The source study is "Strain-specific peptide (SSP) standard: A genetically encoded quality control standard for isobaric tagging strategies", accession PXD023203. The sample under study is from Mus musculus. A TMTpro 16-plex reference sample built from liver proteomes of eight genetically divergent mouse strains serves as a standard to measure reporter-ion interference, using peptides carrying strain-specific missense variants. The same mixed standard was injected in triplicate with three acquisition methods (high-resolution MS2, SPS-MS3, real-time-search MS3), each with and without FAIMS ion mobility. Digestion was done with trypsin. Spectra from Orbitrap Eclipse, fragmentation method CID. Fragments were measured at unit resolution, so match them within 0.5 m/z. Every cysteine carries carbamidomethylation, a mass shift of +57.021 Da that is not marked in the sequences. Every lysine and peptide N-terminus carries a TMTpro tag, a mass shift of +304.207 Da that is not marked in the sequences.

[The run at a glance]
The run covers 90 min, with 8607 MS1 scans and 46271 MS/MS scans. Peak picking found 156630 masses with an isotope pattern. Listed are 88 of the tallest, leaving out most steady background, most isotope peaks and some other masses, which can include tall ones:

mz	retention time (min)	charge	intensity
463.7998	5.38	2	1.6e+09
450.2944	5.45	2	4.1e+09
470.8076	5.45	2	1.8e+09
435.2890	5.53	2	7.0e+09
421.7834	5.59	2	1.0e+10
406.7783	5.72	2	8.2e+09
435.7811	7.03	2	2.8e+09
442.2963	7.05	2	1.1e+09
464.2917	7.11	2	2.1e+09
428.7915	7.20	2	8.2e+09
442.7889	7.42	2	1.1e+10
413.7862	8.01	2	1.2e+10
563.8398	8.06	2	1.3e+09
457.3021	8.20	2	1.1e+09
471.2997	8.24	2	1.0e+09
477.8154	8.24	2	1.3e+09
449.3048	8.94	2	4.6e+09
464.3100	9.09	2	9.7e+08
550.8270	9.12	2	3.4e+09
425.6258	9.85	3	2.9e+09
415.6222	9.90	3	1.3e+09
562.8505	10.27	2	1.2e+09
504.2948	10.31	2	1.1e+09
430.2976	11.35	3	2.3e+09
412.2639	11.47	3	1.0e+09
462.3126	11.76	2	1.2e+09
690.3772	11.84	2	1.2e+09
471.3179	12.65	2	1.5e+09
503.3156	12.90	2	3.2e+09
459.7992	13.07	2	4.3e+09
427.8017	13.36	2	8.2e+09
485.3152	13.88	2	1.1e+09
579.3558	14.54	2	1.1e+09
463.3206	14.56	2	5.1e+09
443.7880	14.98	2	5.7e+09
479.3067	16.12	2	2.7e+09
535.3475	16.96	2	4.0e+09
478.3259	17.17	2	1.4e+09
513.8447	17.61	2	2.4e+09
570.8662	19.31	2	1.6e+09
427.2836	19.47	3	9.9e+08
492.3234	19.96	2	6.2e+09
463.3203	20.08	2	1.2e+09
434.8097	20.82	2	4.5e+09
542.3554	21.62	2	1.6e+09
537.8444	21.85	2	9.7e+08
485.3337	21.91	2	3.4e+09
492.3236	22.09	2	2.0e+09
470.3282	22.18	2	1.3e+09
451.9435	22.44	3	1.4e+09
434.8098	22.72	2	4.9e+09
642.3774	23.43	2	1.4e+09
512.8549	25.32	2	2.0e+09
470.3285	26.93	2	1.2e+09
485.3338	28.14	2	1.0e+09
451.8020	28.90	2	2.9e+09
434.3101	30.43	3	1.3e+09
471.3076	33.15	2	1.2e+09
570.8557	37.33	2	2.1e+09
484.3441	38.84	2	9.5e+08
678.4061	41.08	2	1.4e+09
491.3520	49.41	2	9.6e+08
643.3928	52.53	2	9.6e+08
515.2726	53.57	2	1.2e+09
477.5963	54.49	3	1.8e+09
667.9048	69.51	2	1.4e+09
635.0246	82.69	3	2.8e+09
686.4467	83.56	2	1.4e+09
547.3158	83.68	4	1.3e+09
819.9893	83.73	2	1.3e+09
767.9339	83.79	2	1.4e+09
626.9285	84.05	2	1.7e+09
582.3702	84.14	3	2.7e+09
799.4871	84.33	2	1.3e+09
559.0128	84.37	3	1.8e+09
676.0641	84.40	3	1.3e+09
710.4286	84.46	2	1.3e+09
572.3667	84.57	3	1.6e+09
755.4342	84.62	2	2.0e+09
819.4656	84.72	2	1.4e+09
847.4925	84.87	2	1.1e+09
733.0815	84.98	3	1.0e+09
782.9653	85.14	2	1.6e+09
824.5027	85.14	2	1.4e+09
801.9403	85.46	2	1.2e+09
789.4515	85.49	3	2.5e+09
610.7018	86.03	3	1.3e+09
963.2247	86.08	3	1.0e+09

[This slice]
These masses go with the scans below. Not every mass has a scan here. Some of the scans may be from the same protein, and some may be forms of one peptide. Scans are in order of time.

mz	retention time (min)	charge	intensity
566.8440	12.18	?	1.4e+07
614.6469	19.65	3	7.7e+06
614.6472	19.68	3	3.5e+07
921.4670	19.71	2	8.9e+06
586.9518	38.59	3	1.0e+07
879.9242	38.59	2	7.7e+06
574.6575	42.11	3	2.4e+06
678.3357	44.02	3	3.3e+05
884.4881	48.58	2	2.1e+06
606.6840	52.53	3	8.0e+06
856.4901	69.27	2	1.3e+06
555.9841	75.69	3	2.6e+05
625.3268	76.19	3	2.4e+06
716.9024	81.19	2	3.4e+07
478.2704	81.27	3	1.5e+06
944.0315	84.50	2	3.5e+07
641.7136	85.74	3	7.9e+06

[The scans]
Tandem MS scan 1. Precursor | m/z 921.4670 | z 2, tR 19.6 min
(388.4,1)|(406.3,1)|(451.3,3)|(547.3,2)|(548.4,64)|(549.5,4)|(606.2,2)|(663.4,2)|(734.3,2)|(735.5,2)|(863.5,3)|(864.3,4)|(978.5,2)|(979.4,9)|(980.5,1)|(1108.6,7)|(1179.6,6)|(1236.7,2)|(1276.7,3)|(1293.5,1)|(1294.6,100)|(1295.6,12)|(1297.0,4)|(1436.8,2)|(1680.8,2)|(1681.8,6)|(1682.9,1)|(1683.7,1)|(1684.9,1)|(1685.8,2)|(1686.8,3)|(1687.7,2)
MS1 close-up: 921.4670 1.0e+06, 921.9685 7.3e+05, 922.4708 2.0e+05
Assignment: TAEEEDEADPK
ID confidence: 0.99
Peaks accounted for:
| m/z | ion |
|---|---|
| 406.3 | b1 |
| 451.3 | y1 |
| 548.4 | y2 |
| 549.5 | y2 13C |
| 606.2 | b3 |
| 663.4 | y3 |
| 735.5 | b4 |
| 863.5 | y5 |
| 864.3 | b5 |
| 979.4 | b6 |
| 980.5 | b6 13C |
| 1108.6 | b7 |
| 1179.6 | b8 |
| 1236.7 | y8 |
| 1276.7 | b9-H2O |
| 1294.6 | b9 |
| 1295.6 | b9 13C |
| 1436.8 | y10 |

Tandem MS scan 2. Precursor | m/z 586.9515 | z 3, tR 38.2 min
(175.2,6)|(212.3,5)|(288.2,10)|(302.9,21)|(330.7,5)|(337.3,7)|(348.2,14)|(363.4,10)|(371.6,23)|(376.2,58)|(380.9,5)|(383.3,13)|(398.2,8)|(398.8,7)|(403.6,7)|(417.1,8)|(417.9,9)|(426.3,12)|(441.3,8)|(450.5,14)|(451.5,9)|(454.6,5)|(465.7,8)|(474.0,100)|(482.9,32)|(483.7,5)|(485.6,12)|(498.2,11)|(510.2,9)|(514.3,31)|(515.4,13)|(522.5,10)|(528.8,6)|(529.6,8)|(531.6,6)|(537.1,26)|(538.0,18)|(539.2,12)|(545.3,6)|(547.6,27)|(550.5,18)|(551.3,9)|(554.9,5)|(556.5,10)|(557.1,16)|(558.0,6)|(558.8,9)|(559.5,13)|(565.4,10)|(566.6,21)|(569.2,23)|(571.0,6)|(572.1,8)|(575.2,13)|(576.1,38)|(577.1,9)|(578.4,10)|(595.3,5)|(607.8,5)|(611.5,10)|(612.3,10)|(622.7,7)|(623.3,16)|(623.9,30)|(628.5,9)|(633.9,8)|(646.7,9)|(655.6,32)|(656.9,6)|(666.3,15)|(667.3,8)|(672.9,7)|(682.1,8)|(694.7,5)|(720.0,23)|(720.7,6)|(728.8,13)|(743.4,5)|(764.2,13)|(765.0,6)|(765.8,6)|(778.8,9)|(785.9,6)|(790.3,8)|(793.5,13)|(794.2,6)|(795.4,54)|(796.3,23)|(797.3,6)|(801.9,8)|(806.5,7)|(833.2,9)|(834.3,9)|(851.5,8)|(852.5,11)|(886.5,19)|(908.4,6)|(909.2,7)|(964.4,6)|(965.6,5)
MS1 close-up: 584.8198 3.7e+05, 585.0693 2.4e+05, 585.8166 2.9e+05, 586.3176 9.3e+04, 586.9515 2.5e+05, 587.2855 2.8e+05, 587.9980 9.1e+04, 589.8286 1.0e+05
Assignment: NANCSIEESFQR
ID confidence: 0.99
Peaks accounted for:
| m/z | ion |
|---|---|
| 175.2 | y1 |
| 398.2 | y6++ |
| 474.0 | b6-H2O++ |
| 482.9 | b6++ |
| 498.2 | y8++ |
| 547.6 | b7++ |
| 578.4 | y9++ |
| 655.6 | b9++ |
| 666.3 | y5 |
| 667.3 | y5 13C |
| 720.0 | b10-H2O++ |
| 728.8 | b10++ |
| 764.2 | b4 |
| 795.4 | y6 |
| 796.3 | y6 13C |
| 851.5 | b5 |
| 908.4 | y7 |
| 964.4 | b6 |

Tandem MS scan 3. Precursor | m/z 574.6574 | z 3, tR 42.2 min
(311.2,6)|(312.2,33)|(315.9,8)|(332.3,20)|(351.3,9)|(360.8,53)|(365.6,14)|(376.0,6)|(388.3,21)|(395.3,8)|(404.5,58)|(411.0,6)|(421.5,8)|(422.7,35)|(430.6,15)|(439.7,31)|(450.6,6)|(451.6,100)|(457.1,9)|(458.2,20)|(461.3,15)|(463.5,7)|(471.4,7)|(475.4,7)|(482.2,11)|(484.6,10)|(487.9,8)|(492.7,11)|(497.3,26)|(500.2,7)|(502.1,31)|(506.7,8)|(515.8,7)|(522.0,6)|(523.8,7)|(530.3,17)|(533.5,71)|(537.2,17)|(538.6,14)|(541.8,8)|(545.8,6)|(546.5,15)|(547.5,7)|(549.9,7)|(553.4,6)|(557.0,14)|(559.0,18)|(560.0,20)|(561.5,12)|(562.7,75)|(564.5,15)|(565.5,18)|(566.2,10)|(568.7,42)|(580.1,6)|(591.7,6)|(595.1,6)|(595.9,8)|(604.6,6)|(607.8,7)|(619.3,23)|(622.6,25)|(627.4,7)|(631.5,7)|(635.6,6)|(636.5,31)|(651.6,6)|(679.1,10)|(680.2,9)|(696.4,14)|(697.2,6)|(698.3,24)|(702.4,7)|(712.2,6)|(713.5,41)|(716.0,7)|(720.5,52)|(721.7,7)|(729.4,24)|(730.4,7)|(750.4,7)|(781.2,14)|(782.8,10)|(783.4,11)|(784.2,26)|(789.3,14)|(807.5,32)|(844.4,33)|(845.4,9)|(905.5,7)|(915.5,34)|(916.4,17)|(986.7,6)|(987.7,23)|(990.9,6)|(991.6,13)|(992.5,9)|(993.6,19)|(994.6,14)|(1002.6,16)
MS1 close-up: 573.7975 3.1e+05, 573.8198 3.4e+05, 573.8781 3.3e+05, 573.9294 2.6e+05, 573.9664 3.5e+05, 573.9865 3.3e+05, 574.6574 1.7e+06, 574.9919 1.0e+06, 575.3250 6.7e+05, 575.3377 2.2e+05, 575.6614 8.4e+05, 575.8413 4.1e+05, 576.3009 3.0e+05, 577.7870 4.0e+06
Assignment: VEPVDASGTE[Dehydrated]K
ID confidence: 0.50
Alternatives: VEPVDASGT[Dehydrated]EK - 0.40
Peaks accounted for (first sequence):
| m/z | ion |
|---|---|
| 360.8 | y4++ |
| 404.5 | y5++ or b1 |
| 422.7 | b5++ |
| 439.7 | y6++ |
| 451.6 | y1 |
| 497.3 | y7++ |
| 502.1 | b7++ |
| 530.3 | b8++ |
| 533.5 | b2 |
| 562.7 | y2 |
| 568.7 | parent-H2O+++ |
| 636.5 | b10++ |
| 720.5 | y4 |
| 721.7 | y4 13C |
| 729.4 | b4 |
| 730.4 | b4 13C |
| 807.5 | y5 |
| 844.4 | b5 |
| 845.4 | b5 13C |
| 915.5 | b6 |
| 916.4 | b6 13C |
| 993.6 | y7 |
| 994.6 | y7 13C |
| 1002.6 | b7 |

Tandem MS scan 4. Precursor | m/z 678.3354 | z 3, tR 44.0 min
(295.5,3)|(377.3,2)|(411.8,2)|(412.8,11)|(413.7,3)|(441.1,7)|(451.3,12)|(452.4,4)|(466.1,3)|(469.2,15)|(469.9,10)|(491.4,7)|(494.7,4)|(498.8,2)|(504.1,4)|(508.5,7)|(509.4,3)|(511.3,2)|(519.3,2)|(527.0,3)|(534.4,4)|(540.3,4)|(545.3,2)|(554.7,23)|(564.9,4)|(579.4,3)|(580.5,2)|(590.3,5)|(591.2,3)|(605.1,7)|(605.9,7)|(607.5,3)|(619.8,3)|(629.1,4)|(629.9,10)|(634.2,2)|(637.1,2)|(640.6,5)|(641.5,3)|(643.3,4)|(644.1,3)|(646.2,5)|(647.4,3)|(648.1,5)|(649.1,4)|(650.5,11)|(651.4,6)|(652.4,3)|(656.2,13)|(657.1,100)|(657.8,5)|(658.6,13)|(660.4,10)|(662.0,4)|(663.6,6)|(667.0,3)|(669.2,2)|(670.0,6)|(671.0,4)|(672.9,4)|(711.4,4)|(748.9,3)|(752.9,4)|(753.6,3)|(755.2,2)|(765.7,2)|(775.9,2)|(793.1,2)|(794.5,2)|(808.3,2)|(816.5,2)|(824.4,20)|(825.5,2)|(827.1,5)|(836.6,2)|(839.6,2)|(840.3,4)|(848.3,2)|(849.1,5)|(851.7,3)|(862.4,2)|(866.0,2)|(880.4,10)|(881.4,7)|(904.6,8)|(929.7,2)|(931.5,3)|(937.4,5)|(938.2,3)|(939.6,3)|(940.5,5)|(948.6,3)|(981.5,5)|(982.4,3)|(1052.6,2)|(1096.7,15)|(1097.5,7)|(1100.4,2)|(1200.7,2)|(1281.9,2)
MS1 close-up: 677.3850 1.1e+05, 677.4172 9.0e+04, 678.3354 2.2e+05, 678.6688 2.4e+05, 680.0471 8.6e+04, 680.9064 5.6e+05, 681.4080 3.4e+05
Assignment: NNGYAIS[Formyl]TPTSEQYR
ID confidence: 0.40
Peaks accounted for:
| m/z | ion |
|---|---|
| 412.8 | b5++ |
| 466.1 | y3 |
| 469.2 | b6++ |
| 590.3 | b3 |
| 824.4 | b5 |
| 825.5 | b5 13C |
| 880.4 | y7 |
| 937.4 | b6 |
| 938.2 | b6 13C |
| 981.5 | y8 |
| 982.4 | y8 13C |
| 1052.6 | b7 |
| 1096.7 | y9 |
| 1097.5 | y9 13C |

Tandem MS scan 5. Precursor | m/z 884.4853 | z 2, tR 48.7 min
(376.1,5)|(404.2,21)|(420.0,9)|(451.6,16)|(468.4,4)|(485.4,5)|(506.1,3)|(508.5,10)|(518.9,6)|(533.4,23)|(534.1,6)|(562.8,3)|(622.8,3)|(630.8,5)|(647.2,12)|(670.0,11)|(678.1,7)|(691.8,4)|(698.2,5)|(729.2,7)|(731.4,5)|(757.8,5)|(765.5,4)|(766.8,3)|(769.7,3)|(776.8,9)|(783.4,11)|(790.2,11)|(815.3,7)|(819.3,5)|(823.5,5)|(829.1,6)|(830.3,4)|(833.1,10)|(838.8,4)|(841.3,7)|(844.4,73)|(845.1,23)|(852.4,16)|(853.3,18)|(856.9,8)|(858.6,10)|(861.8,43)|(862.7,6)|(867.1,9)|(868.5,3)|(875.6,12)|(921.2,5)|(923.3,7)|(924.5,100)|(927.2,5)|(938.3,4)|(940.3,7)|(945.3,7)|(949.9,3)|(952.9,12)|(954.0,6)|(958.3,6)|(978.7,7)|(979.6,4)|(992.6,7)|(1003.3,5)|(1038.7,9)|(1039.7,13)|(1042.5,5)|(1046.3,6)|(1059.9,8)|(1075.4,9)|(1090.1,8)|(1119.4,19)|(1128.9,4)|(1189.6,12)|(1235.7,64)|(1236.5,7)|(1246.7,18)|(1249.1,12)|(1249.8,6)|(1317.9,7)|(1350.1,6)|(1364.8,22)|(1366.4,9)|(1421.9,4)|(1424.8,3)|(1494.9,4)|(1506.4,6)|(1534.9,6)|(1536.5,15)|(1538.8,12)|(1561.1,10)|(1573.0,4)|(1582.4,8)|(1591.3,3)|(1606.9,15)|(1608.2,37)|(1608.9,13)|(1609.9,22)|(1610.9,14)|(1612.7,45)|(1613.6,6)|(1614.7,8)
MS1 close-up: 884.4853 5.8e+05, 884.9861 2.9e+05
Assignment: VEPVDASGT[Formyl]EK
ID confidence: 0.80
Alternatives: VEPVDAS[Formyl]GTEK - 0.05
Peaks accounted for (first sequence):
| m/z | ion |
|---|---|
| 404.2 | b1 |
| 451.6 | y1 |
| 533.4 | b2 |
| 844.4 | b5 |
| 875.6 | parent-H2O++ |
| 924.5 | y6 |
| 1039.7 | y7 |
| 1059.9 | b8 |
| 1235.7 | y9 |
| 1317.9 | b10 |
| 1364.8 | y10 |

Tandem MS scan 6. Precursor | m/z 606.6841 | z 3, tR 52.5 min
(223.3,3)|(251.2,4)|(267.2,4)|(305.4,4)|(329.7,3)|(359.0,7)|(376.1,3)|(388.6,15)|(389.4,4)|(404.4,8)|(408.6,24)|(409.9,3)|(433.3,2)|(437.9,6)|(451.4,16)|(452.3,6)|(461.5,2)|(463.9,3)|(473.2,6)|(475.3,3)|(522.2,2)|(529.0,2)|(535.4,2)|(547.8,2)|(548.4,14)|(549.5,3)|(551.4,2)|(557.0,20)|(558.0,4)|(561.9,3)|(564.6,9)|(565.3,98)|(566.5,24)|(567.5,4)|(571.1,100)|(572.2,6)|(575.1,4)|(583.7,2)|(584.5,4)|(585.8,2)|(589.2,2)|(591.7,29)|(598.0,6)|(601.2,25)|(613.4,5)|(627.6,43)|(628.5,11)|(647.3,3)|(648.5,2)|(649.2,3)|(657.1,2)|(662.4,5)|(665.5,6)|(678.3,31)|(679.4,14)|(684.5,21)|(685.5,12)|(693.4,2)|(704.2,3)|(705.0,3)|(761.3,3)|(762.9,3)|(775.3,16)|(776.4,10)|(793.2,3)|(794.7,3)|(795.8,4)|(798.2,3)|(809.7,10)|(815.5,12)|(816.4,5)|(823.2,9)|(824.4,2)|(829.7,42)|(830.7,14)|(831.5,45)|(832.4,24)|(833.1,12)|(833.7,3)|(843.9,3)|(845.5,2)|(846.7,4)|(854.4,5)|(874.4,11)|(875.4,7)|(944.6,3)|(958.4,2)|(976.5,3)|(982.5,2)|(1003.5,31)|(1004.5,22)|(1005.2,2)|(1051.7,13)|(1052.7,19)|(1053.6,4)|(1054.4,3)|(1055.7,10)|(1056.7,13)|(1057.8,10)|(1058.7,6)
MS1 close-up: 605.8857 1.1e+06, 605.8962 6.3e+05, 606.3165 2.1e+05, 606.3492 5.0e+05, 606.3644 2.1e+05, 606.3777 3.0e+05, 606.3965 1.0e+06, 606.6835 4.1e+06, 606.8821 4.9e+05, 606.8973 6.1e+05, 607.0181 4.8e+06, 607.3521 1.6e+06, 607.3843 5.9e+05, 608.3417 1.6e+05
Assignment: GVS[Formyl]QAVEHINK
ID confidence: 0.85
Peaks accounted for:
| m/z | ion |
|---|---|
| 388.6 | b5++ |
| 451.4 | y1 |
| 452.3 | y1 13C |
| 548.4 | a3 or y2-NH3 |
| 565.3 | y2 |
| 566.5 | y2 13C |
| 571.1 | b8++ |
| 627.6 | b9++ |
| 678.3 | y3 |
| 684.5 | b10++ |
| 775.3 | b5 |
| 776.4 | b5 13C |
| 815.5 | y4 |
| 816.4 | y4 13C |
| 874.4 | b6 |
| 875.4 | b6 13C |
| 944.6 | y5 |
| 1003.5 | b7 |
| 1004.5 | b7 13C |

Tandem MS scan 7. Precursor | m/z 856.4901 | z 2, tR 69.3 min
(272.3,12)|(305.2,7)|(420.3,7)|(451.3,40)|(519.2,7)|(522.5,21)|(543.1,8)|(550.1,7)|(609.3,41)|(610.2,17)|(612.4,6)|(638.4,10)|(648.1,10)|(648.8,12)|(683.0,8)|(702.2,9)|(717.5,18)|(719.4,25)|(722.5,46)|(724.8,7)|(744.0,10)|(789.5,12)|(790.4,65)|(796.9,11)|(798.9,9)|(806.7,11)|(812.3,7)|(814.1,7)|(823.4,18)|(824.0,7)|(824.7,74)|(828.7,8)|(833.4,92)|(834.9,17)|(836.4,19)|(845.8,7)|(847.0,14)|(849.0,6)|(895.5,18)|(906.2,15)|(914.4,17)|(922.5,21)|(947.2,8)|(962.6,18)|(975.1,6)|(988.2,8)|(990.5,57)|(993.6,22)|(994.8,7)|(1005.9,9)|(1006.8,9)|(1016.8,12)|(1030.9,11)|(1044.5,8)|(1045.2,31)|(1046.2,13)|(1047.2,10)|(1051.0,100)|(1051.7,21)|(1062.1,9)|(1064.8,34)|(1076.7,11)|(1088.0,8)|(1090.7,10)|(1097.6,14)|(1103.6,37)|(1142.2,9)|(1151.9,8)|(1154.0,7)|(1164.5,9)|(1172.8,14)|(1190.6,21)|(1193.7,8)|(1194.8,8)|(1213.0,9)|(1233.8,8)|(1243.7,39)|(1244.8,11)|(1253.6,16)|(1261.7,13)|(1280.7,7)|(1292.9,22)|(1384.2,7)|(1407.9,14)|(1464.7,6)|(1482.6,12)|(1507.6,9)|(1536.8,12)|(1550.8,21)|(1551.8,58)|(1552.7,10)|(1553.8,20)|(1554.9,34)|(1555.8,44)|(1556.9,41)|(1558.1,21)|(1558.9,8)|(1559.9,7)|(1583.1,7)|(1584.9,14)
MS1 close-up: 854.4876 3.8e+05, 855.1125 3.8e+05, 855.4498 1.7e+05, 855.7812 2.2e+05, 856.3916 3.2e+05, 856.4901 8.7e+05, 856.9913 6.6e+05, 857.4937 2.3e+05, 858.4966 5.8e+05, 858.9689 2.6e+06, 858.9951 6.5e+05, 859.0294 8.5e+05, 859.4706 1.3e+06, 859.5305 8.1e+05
Assignment: S[Formyl]VEAAAELSAK
ID confidence: 0.90
Peaks accounted for:
| m/z | ion |
|---|---|
| 420.3 | b1 |
| 451.3 | y1 |
| 519.2 | b2 |
| 522.5 | y2 |
| 609.3 | y3 |
| 610.2 | y3 13C |
| 719.4 | b4 |
| 722.5 | y4 |
| 790.4 | b5 |
| 922.5 | y6 |
| 990.5 | b7 |
| 993.6 | y7 |
| 1064.8 | y8 |
| 1103.6 | b8 |
| 1190.6 | b9 |
| 1193.7 | y9 |
| 1194.8 | y9 13C |
| 1243.7 | b10-H2O |
| 1244.8 | b10-H2O 13C |
| 1261.7 | b10 |

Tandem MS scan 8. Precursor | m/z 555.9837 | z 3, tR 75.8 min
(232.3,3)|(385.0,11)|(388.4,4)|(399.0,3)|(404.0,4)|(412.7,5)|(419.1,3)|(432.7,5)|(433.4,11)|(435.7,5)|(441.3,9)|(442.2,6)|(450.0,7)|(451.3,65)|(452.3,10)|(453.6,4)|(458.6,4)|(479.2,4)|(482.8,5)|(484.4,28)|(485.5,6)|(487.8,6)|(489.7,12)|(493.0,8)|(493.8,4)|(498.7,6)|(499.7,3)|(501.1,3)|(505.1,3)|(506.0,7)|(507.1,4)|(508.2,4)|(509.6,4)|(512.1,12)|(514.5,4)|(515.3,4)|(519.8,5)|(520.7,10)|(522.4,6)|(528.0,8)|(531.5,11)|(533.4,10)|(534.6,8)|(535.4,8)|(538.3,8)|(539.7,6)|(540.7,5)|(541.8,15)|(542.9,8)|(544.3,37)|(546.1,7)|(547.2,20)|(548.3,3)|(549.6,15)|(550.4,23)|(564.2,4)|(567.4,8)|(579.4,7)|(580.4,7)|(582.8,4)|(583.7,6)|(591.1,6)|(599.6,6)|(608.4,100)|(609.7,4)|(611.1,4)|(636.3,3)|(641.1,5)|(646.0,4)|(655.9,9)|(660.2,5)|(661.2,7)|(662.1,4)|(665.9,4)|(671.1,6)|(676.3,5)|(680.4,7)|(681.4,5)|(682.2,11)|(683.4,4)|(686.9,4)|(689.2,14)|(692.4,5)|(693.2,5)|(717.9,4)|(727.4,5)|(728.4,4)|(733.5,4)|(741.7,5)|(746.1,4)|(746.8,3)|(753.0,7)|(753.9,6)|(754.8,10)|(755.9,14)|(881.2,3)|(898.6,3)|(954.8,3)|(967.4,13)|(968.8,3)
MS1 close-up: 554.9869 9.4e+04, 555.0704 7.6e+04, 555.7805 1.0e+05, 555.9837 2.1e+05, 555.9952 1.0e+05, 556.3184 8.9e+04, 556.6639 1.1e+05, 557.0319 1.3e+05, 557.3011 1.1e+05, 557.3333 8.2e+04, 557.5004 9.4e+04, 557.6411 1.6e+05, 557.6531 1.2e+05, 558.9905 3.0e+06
Assignment: YTESISMVK
ID confidence: 0.99
Peaks accounted for:
| m/z | ion |
|---|---|
| 385.0 | y4++ |
| 451.3 | y1 |
| 452.3 | y1 13C |
| 484.4 | b6-H2O++ |
| 533.4 | y2-NH3 |
| 549.6 | y7++ |
| 550.4 | y2 |
| 608.4 | b8++ |
| 898.6 | b5 |

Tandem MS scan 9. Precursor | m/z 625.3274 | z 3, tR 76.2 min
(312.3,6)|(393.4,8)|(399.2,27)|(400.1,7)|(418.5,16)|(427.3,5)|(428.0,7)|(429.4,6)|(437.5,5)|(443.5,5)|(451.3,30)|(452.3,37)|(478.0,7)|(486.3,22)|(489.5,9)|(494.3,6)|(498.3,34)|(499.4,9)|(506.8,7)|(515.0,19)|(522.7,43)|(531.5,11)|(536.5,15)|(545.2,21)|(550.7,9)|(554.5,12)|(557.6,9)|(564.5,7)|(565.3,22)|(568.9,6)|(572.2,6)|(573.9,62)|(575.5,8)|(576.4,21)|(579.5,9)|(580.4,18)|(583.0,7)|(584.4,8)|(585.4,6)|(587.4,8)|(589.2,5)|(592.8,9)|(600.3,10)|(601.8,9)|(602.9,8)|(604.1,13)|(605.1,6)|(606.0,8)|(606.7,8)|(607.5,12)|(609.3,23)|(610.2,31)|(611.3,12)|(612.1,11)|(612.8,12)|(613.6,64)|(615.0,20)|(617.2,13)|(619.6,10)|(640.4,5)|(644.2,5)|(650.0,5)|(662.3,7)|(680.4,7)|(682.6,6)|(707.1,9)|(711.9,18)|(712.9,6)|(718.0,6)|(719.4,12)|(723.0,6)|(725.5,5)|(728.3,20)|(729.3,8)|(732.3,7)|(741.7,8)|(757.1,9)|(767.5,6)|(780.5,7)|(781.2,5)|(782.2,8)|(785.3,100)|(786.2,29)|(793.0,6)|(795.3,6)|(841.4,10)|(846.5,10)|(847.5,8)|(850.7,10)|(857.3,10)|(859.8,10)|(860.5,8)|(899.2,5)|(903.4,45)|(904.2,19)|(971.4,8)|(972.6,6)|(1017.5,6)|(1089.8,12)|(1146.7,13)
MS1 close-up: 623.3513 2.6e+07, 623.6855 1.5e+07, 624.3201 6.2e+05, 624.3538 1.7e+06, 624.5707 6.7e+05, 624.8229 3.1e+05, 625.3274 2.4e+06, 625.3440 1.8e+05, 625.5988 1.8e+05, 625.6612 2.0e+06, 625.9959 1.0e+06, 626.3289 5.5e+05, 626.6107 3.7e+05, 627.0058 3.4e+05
Assignment: LAQS[Formyl]NGWGVMVSHR
ID confidence: 0.90
Peaks accounted for:
| m/z | ion |
|---|---|
| 393.4 | y7++ |
| 399.2 | y3 |
| 400.1 | y3 13C |
| 452.3 | b6++ |
| 486.3 | y8++ or y13+++ |
| 489.5 | b2 |
| 498.3 | y4 |
| 499.4 | y4 13C |
| 515.0 | y9++ |
| 545.2 | b7++ |
| 573.9 | b8++ |
| 600.3 | b3-NH3 |
| 617.2 | b3 |
| 619.6 | parent-H2O+++ |
| 728.3 | y6 |
| 729.3 | y6 13C |
| 732.3 | b4 |
| 785.3 | y7 |
| 786.2 | y7 13C |
| 841.4 | b13-H2O++ |
| 846.5 | b5 |
| 850.7 | b13++ |
| 903.4 | b6 |
| 904.2 | b6 13C |
| 971.4 | y8 |
| 972.6 | y8 13C |

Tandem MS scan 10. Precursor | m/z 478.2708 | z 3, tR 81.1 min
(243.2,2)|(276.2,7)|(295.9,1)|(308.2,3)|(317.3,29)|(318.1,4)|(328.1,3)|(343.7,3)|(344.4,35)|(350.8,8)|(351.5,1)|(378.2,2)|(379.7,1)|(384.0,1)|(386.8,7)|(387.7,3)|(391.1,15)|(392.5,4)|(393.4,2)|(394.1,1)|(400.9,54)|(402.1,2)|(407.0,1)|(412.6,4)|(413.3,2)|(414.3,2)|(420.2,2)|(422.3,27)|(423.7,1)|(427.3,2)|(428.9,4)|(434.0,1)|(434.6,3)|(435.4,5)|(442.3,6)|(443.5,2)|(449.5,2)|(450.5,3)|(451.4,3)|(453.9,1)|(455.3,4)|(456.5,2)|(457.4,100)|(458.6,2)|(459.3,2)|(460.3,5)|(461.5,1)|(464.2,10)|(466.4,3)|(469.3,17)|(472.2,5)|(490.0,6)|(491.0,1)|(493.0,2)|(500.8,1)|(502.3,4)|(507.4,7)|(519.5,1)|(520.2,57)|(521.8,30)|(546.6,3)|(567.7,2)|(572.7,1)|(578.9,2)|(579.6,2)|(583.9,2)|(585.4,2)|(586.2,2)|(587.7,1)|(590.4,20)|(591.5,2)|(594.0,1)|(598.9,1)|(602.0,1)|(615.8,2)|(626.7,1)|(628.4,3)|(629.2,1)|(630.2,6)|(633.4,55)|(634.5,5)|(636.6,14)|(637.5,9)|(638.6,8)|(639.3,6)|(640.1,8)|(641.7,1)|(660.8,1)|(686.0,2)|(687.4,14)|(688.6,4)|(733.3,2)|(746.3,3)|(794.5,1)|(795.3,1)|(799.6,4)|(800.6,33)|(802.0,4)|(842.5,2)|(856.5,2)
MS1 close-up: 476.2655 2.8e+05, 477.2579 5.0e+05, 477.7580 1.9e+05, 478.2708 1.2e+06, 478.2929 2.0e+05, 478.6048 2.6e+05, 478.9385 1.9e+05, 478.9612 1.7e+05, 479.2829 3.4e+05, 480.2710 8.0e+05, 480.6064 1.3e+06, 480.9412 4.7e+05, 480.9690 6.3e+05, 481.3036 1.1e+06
Assignment: LGDPLLEDTR
ID confidence: 0.99
Peaks accounted for:
| m/z | ion |
|---|---|
| 276.2 | y2 |
| 317.3 | y5++ |
| 344.4 | b4++ |
| 391.1 | y3 |
| 400.9 | b5++ |
| 422.3 | y7++ |
| 457.4 | b6++ |
| 502.3 | y4-H2O |
| 520.2 | y4 |
| 521.8 | b7++ |
| 590.4 | b3 |
| 591.5 | b3 13C |
| 633.4 | y5 |
| 634.5 | y5 13C |
| 687.4 | b4 |
| 688.6 | b4 13C |
| 800.6 | b5 |

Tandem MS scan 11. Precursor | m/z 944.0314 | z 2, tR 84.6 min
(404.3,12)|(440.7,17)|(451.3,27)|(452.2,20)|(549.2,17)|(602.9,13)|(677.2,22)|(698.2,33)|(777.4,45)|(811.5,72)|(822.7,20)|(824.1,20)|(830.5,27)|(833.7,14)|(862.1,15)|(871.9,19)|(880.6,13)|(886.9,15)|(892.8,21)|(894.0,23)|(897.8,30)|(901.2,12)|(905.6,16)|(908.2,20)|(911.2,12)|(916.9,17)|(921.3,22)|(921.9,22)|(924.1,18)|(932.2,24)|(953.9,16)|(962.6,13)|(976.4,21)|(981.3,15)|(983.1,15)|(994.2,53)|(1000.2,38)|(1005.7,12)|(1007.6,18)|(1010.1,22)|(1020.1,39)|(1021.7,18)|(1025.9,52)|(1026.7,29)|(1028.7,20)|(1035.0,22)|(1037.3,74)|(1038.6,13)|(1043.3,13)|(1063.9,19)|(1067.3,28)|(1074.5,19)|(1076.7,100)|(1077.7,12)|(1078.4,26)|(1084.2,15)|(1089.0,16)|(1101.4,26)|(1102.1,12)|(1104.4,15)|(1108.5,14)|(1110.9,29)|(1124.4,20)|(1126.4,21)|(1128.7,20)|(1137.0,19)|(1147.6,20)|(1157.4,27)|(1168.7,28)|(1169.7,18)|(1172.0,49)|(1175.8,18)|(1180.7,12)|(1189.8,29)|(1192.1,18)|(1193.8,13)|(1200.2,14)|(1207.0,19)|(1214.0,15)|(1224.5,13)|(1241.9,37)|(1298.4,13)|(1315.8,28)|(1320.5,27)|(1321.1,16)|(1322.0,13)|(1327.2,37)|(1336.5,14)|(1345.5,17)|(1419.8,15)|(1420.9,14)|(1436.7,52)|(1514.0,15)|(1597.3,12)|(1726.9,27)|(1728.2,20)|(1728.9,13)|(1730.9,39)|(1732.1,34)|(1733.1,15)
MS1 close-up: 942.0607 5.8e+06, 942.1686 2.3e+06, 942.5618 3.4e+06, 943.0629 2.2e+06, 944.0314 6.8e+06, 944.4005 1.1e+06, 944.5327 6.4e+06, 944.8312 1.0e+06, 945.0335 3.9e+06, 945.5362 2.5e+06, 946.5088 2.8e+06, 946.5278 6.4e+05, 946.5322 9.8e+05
Assignment: YVMLPVADQDK
ID confidence: 0.99
Peaks accounted for:
| m/z | ion |
|---|---|
| 440.7 | y5++ |
| 451.3 | y1 |
| 549.2 | b2-H2O or y2-NH3 |
| 698.2 | b3 |
| 811.5 | b4 |
| 880.6 | y5 |
| 1007.6 | b6 |
| 1076.7 | y7 |
| 1077.7 | y7 13C |
| 1078.4 | b7 |
| 1189.8 | y8 |
| 1193.8 | b8 |
| 1320.5 | y9 |
| 1419.8 | y10 |
| 1420.9 | y10 13C |
| 1436.7 | b10 |

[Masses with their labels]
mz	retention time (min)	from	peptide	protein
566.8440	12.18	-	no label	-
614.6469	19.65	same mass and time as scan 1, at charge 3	TAEEEDEADPK	Ptms
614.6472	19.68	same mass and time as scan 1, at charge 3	TAEEEDEADPK	Ptms
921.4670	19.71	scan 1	TAEEEDEADPK	Ptms
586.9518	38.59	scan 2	NANCSIEESFQR	Hmgcl
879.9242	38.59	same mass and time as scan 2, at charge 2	NANCSIEESFQR	Hmgcl
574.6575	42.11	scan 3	VEPVDASGTE[Dehydrated]K (site uncertain)	Aldh9a1
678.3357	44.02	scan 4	NNGYAIS[Formyl]TPTSEQYR (only a guess)	Bckdha, if the peptide is right
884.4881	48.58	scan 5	VEPVDASGT[Formyl]EK (site uncertain)	Aldh9a1
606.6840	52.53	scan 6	GVS[Formyl]QAVEHINK	Eno1
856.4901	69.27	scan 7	S[Formyl]VEAAAELSAK	Ptms
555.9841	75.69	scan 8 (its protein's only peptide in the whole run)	YTESISMVK	Neu1 (rests on one peptide)
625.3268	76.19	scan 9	LAQS[Formyl]NGWGVMVSHR	Eno1 (or a close relative)
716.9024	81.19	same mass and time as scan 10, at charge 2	LGDPLLEDTR	Aldh9a1
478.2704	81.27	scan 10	LGDPLLEDTR	Aldh9a1
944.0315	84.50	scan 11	YVMLPVADQDK	Hp
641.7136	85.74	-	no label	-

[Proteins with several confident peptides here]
- Scans 1 and 7: 2 peptides of Ptms protein (Ptms, Q66JR8). These scans cover residues 114-124 and 191-201 of its 211 residues.
- Scans 3, 5 and 10: 2 peptides of 4-trimethylaminobutyraldehyde dehydrogenase (Aldh9a1, Q9JLJ2). These scans cover residues 20-30 and 317-326 of its 494 residues.
- Scans 6 and 9: 2 peptides of Alpha-enolase (Eno1, P17182). These scans cover residues 61-71 and 359-372 of its 434 residues. 1 of the peptides could also come from a close relative.